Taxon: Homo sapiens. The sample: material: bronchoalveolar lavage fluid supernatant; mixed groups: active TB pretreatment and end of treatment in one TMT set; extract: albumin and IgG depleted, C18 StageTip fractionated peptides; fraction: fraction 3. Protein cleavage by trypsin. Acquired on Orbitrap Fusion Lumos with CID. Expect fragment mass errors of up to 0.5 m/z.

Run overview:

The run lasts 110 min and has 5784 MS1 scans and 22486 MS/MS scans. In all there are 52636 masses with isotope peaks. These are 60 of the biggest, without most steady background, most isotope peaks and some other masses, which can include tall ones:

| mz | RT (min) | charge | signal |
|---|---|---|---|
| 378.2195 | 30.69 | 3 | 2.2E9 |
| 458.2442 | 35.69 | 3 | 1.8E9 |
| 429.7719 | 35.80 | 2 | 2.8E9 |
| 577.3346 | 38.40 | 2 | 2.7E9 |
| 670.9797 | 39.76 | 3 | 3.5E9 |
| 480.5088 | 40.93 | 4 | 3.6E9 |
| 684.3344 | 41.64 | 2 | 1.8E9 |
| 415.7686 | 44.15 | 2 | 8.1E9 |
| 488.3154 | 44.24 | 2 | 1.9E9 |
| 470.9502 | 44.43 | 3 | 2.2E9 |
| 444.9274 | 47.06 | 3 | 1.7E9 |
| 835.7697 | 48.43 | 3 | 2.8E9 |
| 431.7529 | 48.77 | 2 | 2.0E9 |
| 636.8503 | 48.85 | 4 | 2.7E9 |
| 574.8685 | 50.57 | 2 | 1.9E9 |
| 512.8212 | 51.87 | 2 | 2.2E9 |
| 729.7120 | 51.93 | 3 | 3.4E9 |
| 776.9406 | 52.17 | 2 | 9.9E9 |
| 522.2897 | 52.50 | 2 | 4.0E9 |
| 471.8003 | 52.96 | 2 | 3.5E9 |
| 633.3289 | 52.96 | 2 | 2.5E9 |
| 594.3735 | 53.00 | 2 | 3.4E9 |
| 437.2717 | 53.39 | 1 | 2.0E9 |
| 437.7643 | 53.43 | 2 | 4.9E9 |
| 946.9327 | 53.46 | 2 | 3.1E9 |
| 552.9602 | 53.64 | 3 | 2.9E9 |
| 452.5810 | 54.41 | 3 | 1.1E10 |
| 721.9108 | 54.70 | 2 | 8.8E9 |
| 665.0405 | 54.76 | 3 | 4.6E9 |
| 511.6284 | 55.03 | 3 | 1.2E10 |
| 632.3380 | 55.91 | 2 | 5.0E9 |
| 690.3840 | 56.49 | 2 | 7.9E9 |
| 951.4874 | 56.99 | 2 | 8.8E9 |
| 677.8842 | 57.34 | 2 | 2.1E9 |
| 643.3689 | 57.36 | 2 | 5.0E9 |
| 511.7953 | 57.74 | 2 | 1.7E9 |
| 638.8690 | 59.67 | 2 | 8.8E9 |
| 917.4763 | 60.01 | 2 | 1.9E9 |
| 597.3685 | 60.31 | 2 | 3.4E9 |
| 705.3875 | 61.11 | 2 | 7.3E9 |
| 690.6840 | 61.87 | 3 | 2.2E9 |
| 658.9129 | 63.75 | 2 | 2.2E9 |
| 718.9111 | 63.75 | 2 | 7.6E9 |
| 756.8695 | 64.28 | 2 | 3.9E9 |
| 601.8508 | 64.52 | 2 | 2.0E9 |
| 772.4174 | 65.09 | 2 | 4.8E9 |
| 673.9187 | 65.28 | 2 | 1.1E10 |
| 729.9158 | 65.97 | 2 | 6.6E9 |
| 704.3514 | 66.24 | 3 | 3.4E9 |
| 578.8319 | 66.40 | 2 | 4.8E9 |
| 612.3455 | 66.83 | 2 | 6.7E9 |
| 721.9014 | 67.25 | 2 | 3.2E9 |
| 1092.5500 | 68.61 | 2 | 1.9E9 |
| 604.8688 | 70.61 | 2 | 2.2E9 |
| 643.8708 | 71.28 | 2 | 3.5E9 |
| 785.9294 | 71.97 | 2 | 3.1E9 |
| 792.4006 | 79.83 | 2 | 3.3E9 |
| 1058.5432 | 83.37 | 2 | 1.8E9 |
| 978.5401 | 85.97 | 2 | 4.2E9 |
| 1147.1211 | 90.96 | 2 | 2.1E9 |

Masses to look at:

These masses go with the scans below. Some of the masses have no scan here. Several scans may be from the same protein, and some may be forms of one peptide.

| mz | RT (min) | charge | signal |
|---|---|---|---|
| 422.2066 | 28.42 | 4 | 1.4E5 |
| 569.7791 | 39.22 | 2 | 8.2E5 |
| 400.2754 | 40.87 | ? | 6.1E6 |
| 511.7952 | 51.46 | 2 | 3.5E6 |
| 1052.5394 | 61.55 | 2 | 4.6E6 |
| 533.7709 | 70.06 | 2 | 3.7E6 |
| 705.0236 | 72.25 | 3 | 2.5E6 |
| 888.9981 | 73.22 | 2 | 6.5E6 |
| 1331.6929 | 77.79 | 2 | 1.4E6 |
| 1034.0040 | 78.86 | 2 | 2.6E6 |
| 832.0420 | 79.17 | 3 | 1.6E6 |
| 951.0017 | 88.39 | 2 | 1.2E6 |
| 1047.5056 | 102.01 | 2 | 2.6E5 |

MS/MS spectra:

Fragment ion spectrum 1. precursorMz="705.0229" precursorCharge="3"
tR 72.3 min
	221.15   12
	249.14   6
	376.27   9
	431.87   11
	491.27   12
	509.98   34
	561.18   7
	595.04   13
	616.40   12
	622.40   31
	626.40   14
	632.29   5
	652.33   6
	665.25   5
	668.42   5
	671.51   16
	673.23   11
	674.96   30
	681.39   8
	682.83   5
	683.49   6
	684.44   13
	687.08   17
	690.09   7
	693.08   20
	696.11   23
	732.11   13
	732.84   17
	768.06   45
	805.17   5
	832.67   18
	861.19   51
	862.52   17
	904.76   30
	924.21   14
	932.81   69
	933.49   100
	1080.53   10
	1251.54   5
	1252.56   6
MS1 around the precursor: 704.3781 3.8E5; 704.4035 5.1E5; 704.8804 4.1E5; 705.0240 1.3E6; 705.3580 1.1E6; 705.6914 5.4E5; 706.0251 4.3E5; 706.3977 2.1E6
Assignment: TFGSGEADC(cam)GLRPLFEK(tmt)
Estimated confidence: near certain, 99%
Protein: Prothrombin (F2, P00734)
Interpreted peaks:
	221.15   12 a2
	249.14   6 b2
	376.27   9 y1
	431.87   11 y5 2+
	491.27   12 ?
	509.98   34 y6 2+
	561.18   7 b6-H2O
	595.04   13 y8 2+
	616.40   12 ?
	622.40   31 y15 3+
	626.40   14 b12 2+
	632.29   5 b7-H2O
	652.33   6 y3
	665.25   5 ?
	668.42   5 ?
	671.51   16 y16 3+
	673.23   11 ?
	674.96   30 b13 2+ or y9 2+
	681.39   8 ?
	682.83   5 ?
	683.49   6 ?
	684.44   13 ?
	687.08   17 ?
	690.09   7 ?
	693.08   20 ?
	696.11   23 ?
	732.11   13 ?
	732.84   17 y10 2+
	768.06   45 y11 2+
	805.17   5 b15 2+
	832.67   18 y12 2+
	861.19   51 y13 2+
	862.52   17 y5
	904.76   30 y14 2+
	924.21   14 y15-H2O 2+
	932.81   69 y15 2+
	933.49   100 ?
	1080.53   10 ?
	1251.54   5 b12
	1252.56   6 ?

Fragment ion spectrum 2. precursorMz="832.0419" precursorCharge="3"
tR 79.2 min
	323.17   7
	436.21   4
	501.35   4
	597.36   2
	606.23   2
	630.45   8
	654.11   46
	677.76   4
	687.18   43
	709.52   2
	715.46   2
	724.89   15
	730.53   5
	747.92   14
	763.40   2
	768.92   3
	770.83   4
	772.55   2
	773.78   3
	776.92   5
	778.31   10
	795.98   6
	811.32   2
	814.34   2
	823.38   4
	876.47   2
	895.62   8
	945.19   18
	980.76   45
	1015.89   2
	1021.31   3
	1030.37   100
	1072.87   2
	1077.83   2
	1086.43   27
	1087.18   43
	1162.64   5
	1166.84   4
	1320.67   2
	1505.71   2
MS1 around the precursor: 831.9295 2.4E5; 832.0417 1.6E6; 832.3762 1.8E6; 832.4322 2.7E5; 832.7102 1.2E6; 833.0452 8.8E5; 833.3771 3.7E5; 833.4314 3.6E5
Assignment: (tmt)-FWGFHDC(cam)THQEDVAVIC(cam)SG
Estimated confidence: near certain, 99%
Protein: CD5 antigen-like (CD5L, O43866)
Interpreted peaks:
	323.17   7 y3
	436.21   4 y4
	501.35   4 ?
	597.36   2 ?
	606.23   2 y6
	630.45   8 b13 3+
	654.11   46 b14 3+
	677.76   4 ?
	687.18   43 b15 3+
	709.52   2 b9 2+
	715.46   2 ?
	724.89   15 b16 3+
	730.53   5 ?
	747.92   14 ?
	763.40   2 ?
	768.92   3 ?
	770.83   4 ?
	772.55   2 ?
	773.78   3 ?
	776.92   5 ?
	778.31   10 b17 3+
	795.98   6 y14 2+
	811.32   2 ?
	814.34   2 ?
	823.38   4 ?
	876.47   2 ?
	895.62   8 b12 2+
	945.19   18 b13 2+
	980.76   45 b14 2+
	1015.89   2 ?
	1021.31   3 ?
	1030.37   100 b15 2+
	1072.87   2 ?
	1077.83   2 ?
	1086.43   27 b16 2+
	1087.18   43 ?
	1162.64   5 ?
	1166.84   4 b17 2+
	1320.67   2 ?
	1505.71   2 ?

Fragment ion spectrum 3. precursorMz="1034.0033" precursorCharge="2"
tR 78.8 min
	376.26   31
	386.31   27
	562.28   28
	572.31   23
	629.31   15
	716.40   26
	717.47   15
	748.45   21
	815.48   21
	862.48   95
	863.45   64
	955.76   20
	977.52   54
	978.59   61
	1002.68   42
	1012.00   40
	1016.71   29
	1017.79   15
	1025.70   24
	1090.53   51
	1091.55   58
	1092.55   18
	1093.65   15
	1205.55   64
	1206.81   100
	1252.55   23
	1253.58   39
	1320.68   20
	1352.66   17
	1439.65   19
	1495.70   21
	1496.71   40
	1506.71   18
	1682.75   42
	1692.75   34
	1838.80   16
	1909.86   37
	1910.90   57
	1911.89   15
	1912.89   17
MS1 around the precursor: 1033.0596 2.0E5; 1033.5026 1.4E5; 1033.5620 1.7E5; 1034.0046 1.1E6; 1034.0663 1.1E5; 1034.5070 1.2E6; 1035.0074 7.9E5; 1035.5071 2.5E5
Assignment: (tmt)-GVWGSVC(cam)DDNWGEK(tmt)
Estimated confidence: near certain, 99%
Protein: CD5 antigen-like (CD5L, O43866)
Interpreted peaks:
	376.26   31 y1
	386.31   27 b2
	562.28   28 y3
	572.31   23 b3
	629.31   15 b4
	716.40   26 b5
	717.47   15 b5 iso1
	748.45   21 y4
	815.48   21 b6
	862.48   95 y5
	863.45   64 y5 iso1
	955.76   20 ?
	977.52   54 y6
	978.59   61 ?
	1002.68   42 ?
	1012.00   40 ?
	1016.71   29 ?
	1017.79   15 ?
	1025.70   24 ?
	1090.53   51 b8
	1091.55   58 ?
	1092.55   18 y7
	1093.65   15 y7 iso1
	1205.55   64 b9
	1206.81   100 ?
	1252.55   23 y8
	1253.58   39 ?
	1320.68   20 ?
	1352.66   17 ?
	1439.65   19 ?
	1495.70   21 y11
	1496.71   40 ?
	1506.71   18 ?
	1682.75   42 ?
	1692.75   34 ?
	1838.80   16 ?
	1909.86   37 ?
	1910.90   57 ?
	1911.89   15 ?
	1912.89   17 ?

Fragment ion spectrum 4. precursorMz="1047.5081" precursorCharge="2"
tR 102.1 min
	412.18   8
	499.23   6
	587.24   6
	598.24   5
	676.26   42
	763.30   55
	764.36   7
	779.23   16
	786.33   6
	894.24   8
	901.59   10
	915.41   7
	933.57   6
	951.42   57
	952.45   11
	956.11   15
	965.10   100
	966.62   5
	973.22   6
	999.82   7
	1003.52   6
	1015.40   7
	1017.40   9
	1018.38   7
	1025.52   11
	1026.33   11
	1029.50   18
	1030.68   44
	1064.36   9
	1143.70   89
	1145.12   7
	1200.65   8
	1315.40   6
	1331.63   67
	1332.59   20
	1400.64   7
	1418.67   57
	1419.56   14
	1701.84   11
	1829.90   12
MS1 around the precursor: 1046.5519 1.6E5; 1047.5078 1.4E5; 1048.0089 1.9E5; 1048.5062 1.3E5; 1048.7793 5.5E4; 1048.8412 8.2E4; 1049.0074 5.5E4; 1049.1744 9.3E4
Assignment: (tmt)-IVEGSDAEIGMSPWQVM(ox)
Estimated confidence: near certain, 99%
Protein: Prothrombin (F2, P00734)
Interpreted peaks:
	412.18   8 ?
	499.23   6 ?
	587.24   6 ?
	598.24   5 ?
	676.26   42 y5
	763.30   55 y6
	764.36   7 y6 iso1
	779.23   16 ?
	786.33   6 ?
	894.24   8 y7
	901.59   10 b7
	915.41   7 ?
	933.57   6 y8-H2O
	951.42   57 y8
	952.45   11 y8 iso1
	956.11   15 ?
	965.10   100 ?
	966.62   5 ?
	973.22   6 ?
	999.82   7 ?
	1003.52   6 ?
	1015.40   7 ?
	1017.40   9 ?
	1018.38   7 ?
	1025.52   11 ?
	1026.33   11 ?
	1029.50   18 ?
	1030.68   44 b8
	1064.36   9 y9
	1143.70   89 b9
	1145.12   7 ?
	1200.65   8 b10
	1315.40   6 ?
	1331.63   67 b11
	1332.59   20 b11 iso1
	1400.64   7 b12-H2O
	1418.67   57 b12
	1419.56   14 b12 iso1
	1701.84   11 b14
	1829.90   12 b15

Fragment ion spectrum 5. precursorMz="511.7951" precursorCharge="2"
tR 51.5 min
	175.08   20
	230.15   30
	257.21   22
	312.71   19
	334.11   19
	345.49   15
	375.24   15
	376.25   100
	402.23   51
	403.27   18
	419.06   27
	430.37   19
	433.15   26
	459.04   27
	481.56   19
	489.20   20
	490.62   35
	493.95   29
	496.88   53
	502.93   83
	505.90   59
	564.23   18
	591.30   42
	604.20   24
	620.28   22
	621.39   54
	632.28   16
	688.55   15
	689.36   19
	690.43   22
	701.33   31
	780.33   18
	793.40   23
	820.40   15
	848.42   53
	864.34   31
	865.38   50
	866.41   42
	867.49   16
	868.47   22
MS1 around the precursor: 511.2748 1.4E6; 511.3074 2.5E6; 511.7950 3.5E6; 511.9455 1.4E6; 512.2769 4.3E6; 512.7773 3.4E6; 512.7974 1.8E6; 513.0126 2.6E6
Assignment: (tmt)-SLSPSFR
Estimated confidence: long shot, 35%
Protein: CD5 antigen-like (CD5L, O43866) (or a close relative), if the peptide is right
Interpreted peaks:
	175.08   20 y1
	230.15   30 ?
	257.21   22 ?
	312.71   19 ?
	334.11   19 ?
	345.49   15 ?
	375.24   15 ?
	376.25   100 ?
	402.23   51 a2
	403.27   18 ?
	419.06   27 ?
	430.37   19 b2
	433.15   26 ?
	459.04   27 ?
	481.56   19 ?
	489.20   20 a3 or y4-NH3
	490.62   35 ?
	493.95   29 ?
	496.88   53 ?
	502.93   83 precursor-H2O 2+
	505.90   59 y4
	564.23   18 ?
	591.30   42 ?
	604.20   24 ?
	620.28   22 ?
	621.39   54 ?
	632.28   16 ?
	688.55   15 ?
	689.36   19 y6-NH3
	690.43   22 ?
	701.33   31 b5
	780.33   18 ?
	793.40   23 ?
	820.40   15 ?
	848.42   53 b6
	864.34   31 ?
	865.38   50 ?
	866.41   42 ?
	867.49   16 ?
	868.47   22 ?

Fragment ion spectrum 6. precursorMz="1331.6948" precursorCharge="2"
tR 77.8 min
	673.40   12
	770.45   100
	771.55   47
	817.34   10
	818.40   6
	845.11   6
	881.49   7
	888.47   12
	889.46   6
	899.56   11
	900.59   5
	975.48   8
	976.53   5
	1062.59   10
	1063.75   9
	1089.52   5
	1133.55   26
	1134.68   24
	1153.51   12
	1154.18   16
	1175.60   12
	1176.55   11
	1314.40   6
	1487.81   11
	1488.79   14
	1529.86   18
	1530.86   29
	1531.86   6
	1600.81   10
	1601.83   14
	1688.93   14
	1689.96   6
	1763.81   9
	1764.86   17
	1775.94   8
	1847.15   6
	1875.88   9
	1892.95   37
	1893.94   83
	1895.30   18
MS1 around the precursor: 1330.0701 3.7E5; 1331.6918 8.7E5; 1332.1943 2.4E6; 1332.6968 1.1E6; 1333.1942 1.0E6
Assignment: (tmt)-ELGC(cam)GAASGTPSGILYEPPAEK(tmt)
Estimated confidence: very likely, 90%
Protein: CD5 antigen-like (CD5L, O43866)
Interpreted peaks:
	673.40   12 y4
	770.45   100 y5
	771.55   47 y5 iso1
	817.34   10 b6
	818.40   6 b6 iso1
	845.11   6 ?
	881.49   7 y6-H2O
	888.47   12 b7
	889.46   6 b7 iso1
	899.56   11 y6
	900.59   5 y6 iso1
	975.48   8 b8
	976.53   5 b8 iso1
	1062.59   10 y7
	1063.75   9 ?
	1089.52   5 ?
	1133.55   26 b10
	1134.68   24 ?
	1153.51   12 ?
	1154.18   16 ?
	1175.60   12 y8
	1176.55   11 y8 iso1
	1314.40   6 ?
	1487.81   11 b14
	1488.79   14 ?
	1529.86   18 y12
	1530.86   29 ?
	1531.86   6 ?
	1600.81   10 b15
	1601.83   14 ?
	1688.93   14 ?
	1689.96   6 ?
	1763.81   9 b16
	1764.86   17 ?
	1775.94   8 ?
	1847.15   6 ?
	1875.88   9 ?
	1892.95   37 b17
	1893.94   83 ?
	1895.30   18 ?

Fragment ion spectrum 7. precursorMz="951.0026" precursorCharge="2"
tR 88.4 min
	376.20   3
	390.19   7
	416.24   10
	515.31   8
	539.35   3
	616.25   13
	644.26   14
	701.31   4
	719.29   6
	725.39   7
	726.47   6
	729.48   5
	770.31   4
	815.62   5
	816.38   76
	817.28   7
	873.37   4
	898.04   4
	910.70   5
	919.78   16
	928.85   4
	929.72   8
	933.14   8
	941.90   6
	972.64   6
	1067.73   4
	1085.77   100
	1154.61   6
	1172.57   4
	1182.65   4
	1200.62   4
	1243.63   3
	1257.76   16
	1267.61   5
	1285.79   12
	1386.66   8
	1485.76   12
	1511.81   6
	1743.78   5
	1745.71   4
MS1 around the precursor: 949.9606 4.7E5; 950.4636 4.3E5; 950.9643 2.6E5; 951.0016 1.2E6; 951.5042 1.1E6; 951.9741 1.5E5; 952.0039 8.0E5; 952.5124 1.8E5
Assignment: (tmt)-WVEGN(deam)GVLSLPEGTGR
Estimated confidence: very likely, 90%
Protein: Polyunsaturated fatty acid lipoxygenase ALOX15 (ALOX15, P16050)
Interpreted peaks:
	376.20   3 ?
	390.19   7 y4
	416.24   10 b1
	515.31   8 b2
	539.35   3 ?
	616.25   13 y6
	644.26   14 b3
	701.31   4 b4
	719.29   6 ?
	725.39   7 ?
	726.47   6 ?
	729.48   5 y7
	770.31   4 ?
	815.62   5 ?
	816.38   76 y8 or b5
	817.28   7 ?
	873.37   4 b6
	898.04   4 ?
	910.70   5 ?
	919.78   16 ?
	928.85   4 ?
	929.72   8 ?
	933.14   8 ?
	941.90   6 precursor-H2O 2+
	972.64   6 b7
	1067.73   4 ?
	1085.77   100 y11
	1154.61   6 b9-H2O
	1172.57   4 b9
	1182.65   4 y12-H2O
	1200.62   4 y12
	1243.63   3 ?
	1257.76   16 y13
	1267.61   5 b10-H2O
	1285.79   12 b10
	1386.66   8 y14
	1485.76   12 y15
	1511.81   6 b12
	1743.78   5 ?
	1745.71   4 ?

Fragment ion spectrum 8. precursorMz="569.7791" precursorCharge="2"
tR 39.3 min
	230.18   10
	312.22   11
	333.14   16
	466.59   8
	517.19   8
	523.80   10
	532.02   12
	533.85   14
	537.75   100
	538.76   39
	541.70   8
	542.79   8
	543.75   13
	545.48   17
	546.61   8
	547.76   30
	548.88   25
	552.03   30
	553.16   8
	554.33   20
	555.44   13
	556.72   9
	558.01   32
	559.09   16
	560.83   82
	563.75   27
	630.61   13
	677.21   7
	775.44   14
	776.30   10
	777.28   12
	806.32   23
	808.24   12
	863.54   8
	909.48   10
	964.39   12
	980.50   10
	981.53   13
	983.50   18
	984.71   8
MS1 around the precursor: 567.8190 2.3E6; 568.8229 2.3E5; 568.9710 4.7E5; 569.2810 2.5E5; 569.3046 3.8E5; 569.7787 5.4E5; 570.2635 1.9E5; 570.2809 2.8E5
Assignment: (tmt)-TWC(cam)EGTR
Estimated confidence: near certain, 98%
Protein: Hepatocyte growth factor activator serine protease (HGFAC, Q04756)
Interpreted peaks:
	230.18   10 ?
	312.22   11 ?
	333.14   16 y3
	466.59   8 ?
	517.19   8 b2
	523.80   10 ?
	532.02   12 ?
	533.85   14 ?
	537.75   100 ?
	538.76   39 ?
	541.70   8 ?
	542.79   8 ?
	543.75   13 ?
	545.48   17 ?
	546.61   8 ?
	547.76   30 ?
	548.88   25 ?
	552.03   30 ?
	553.16   8 ?
	554.33   20 ?
	555.44   13 ?
	556.72   9 ?
	558.01   32 ?
	559.09   16 ?
	560.83   82 precursor-H2O 2+
	563.75   27 ?
	630.61   13 ?
	677.21   7 b3
	775.44   14 ?
	776.30   10 ?
	777.28   12 ?
	806.32   23 b4
	808.24   12 y6
	863.54   8 b5
	909.48   10 ?
	964.39   12 b6
	980.50   10 ?
	981.53   13 ?
	983.50   18 ?
	984.71   8 ?

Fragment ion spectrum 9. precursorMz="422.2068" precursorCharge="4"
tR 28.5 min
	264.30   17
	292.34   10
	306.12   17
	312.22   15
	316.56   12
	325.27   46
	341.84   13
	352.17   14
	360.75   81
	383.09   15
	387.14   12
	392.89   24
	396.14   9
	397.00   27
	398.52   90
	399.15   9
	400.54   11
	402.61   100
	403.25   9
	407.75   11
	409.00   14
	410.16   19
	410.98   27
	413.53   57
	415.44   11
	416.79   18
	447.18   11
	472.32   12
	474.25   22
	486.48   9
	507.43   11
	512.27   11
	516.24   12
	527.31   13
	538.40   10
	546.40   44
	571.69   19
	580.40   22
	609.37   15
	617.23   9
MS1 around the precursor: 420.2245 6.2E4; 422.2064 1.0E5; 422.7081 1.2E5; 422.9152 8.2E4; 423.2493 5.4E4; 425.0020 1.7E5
Assignment: (tmt)-MLHAC(cam)TSEGSAHR
Estimated confidence: near certain, 99%
Protein: Hepatocyte growth factor activator serine protease (HGFAC, Q04756)
Interpreted peaks:
	264.30   17 ?
	292.34   10 ?
	306.12   17 ?
	312.22   15 y2
	316.56   12 ?
	325.27   46 ?
	341.84   13 b4 2+
	352.17   14 ?
	360.75   81 ?
	383.09   15 y3
	387.14   12 ?
	392.89   24 ?
	396.14   9 ?
	397.00   27 ?
	398.52   90 ?
	399.15   9 ?
	400.54   11 ?
	402.61   100 ?
	403.25   9 ?
	407.75   11 ?
	409.00   14 ?
	410.16   19 ?
	410.98   27 ?
	413.53   57 ?
	415.44   11 ?
	416.79   18 ?
	447.18   11 ?
	472.32   12 b6 2+
	474.25   22 b2
	486.48   9 ?
	507.43   11 ?
	512.27   11 ?
	516.24   12 ?
	527.31   13 y5
	538.40   10 y10 2+
	546.40   44 ?
	571.69   19 ?
	580.40   22 b8 2+
	609.37   15 ?
	617.23   9 ?

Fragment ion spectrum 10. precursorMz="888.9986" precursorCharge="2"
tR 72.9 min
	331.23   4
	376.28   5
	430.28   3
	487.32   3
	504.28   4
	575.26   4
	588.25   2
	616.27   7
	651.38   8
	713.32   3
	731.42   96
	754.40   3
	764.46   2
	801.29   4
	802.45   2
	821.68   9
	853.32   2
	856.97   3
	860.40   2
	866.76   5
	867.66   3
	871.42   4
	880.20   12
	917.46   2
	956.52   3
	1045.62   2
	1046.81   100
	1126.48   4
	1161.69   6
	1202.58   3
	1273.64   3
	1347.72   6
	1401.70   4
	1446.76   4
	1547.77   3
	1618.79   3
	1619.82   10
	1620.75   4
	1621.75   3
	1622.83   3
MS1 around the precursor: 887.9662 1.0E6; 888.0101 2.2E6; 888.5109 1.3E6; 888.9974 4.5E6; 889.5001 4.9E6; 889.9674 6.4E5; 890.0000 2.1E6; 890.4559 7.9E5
Assignment: (tmt)-TVGEDPQGLFQK(tmt)
Estimated confidence: near certain, 99%
Protein: Polyunsaturated fatty acid lipoxygenase ALOX15 (ALOX15, P16050)
Interpreted peaks:
	331.23   4 b1
	376.28   5 y1
	430.28   3 b2
	487.32   3 ?
	504.28   4 y2
	575.26   4 ?
	588.25   2 a4
	616.27   7 b4
	651.38   8 y3
	713.32   3 b5-H2O
	731.42   96 b5
	754.40   3 ?
	764.46   2 y4
	801.29   4 ?
	802.45   2 ?
	821.68   9 y5
	853.32   2 ?
	856.97   3 ?
	860.40   2 ?
	866.76   5 ?
	867.66   3 ?
	871.42   4 ?
	880.20   12 precursor-H2O 2+
	917.46   2 ?
	956.52   3 b7
	1045.62   2 ?
	1046.81   100 y7
	1126.48   4 b9
	1161.69   6 y8
	1202.58   3 ?
	1273.64   3 ?
	1347.72   6 y10
	1401.70   4 b11
	1446.76   4 y11
	1547.77   3 ?
	1618.79   3 ?
	1619.82   10 ?
	1620.75   4 ?
	1621.75   3 ?
	1622.83   3 ?

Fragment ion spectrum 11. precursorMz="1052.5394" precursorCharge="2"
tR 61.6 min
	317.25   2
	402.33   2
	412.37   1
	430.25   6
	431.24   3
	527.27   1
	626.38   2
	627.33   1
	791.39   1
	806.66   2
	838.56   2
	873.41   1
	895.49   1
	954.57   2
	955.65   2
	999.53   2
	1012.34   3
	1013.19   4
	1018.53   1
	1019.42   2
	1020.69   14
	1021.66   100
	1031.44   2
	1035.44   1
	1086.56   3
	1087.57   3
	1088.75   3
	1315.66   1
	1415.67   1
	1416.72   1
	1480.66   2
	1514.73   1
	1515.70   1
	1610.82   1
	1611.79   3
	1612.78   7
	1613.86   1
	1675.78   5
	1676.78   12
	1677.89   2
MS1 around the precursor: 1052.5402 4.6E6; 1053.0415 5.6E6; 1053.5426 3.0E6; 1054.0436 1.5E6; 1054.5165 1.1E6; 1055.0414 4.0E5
Assignment: (tmt)-SIPVC(cam)GQDQVTVAM(ox)TPR
Estimated confidence: very likely, 85%
Protein: Prothrombin (F2, P00734)
Interpreted peaks:
	317.25   2 ?
	402.33   2 a2
	412.37   1 ?
	430.25   6 b2
	431.24   3 ?
	527.27   1 ?
	626.38   2 ?
	627.33   1 ?
	791.39   1 y7
	806.66   2 ?
	838.56   2 ?
	873.41   1 ?
	895.49   1 ?
	954.57   2 ?
	955.65   2 ?
	999.53   2 ?
	1012.34   3 ?
	1013.19   4 ?
	1018.53   1 ?
	1019.42   2 ?
	1020.69   14 ?
	1021.66   100 ?
	1031.44   2 ?
	1035.44   1 ?
	1086.56   3 b8
	1087.57   3 ?
	1088.75   3 ?
	1315.66   1 ?
	1415.67   1 ?
	1416.72   1 ?
	1480.66   2 ?
	1514.73   1 ?
	1515.70   1 ?
	1610.82   1 ?
	1611.79   3 ?
	1612.78   7 ?
	1613.86   1 ?
	1675.78   5 ?
	1676.78   12 ?
	1677.89   2 ?

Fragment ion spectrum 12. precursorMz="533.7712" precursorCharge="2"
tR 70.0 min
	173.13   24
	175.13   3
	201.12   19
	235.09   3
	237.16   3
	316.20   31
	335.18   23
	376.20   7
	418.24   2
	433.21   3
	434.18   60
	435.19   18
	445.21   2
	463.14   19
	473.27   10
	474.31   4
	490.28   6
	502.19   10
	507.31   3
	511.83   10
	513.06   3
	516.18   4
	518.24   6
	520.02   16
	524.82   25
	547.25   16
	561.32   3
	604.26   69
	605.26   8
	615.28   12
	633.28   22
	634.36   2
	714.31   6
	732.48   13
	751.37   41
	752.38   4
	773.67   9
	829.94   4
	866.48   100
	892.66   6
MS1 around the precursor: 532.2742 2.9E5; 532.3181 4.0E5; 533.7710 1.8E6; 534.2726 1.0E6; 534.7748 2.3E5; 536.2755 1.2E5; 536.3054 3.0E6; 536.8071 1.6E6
Assignment: no reliable match

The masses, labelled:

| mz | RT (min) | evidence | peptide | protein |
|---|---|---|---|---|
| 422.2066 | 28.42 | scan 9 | (tmt)-MLHAC(cam)TSEGSAHR | HGFAC |
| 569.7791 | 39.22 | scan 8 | (tmt)-TWC(cam)EGTR | HGFAC |
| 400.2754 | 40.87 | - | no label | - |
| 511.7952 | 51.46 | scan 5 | (tmt)-SLSPSFR (only a guess) | CD5L (or a close relative), if the peptide is right |
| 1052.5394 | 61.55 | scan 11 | (tmt)-SIPVC(cam)GQDQVTVAM(ox)TPR | F2 |
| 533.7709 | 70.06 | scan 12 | no label | - |
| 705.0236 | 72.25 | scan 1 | TFGSGEADC(cam)GLRPLFEK(tmt) | F2 |
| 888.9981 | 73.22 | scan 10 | (tmt)-TVGEDPQGLFQK(tmt) | ALOX15 |
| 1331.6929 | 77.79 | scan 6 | (tmt)-ELGC(cam)GAASGTPSGILYEPPAEK(tmt) | CD5L |
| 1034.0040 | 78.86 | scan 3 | (tmt)-GVWGSVC(cam)DDNWGEK(tmt) | CD5L |
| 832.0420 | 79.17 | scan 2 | (tmt)-FWGFHDC(cam)THQEDVAVIC(cam)SG | CD5L |
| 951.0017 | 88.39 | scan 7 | (tmt)-WVEGN(deam)GVLSLPEGTGR | ALOX15 |
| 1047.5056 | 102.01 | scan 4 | (tmt)-IVEGSDAEIGMSPWQVM(ox) | F2 |

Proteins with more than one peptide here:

- Scans 1, 4 and 11: 3 peptides of Prothrombin (F2, P00734). These scans cover residues 182-198, 328-344 and 364-380 of its 622 residues.
- Scans 2, 3 and 6: 3 peptides of CD5 antigen-like (CD5L, O43866). These scans cover residues 64-85, 263-276 and 329-347 of its 347 residues. Scan 5 may belong here too.
- Scans 7 and 10: 2 peptides of Polyunsaturated fatty acid lipoxygenase ALOX15 (ALOX15, P16050). These scans cover residues 99-126 of its 662 residues.
- Scans 8 and 9: 2 peptides of Hepatocyte growth factor activator serine protease (HGFAC, Q04756). These scans cover residues 118-130 and 235-241 of its 655 residues.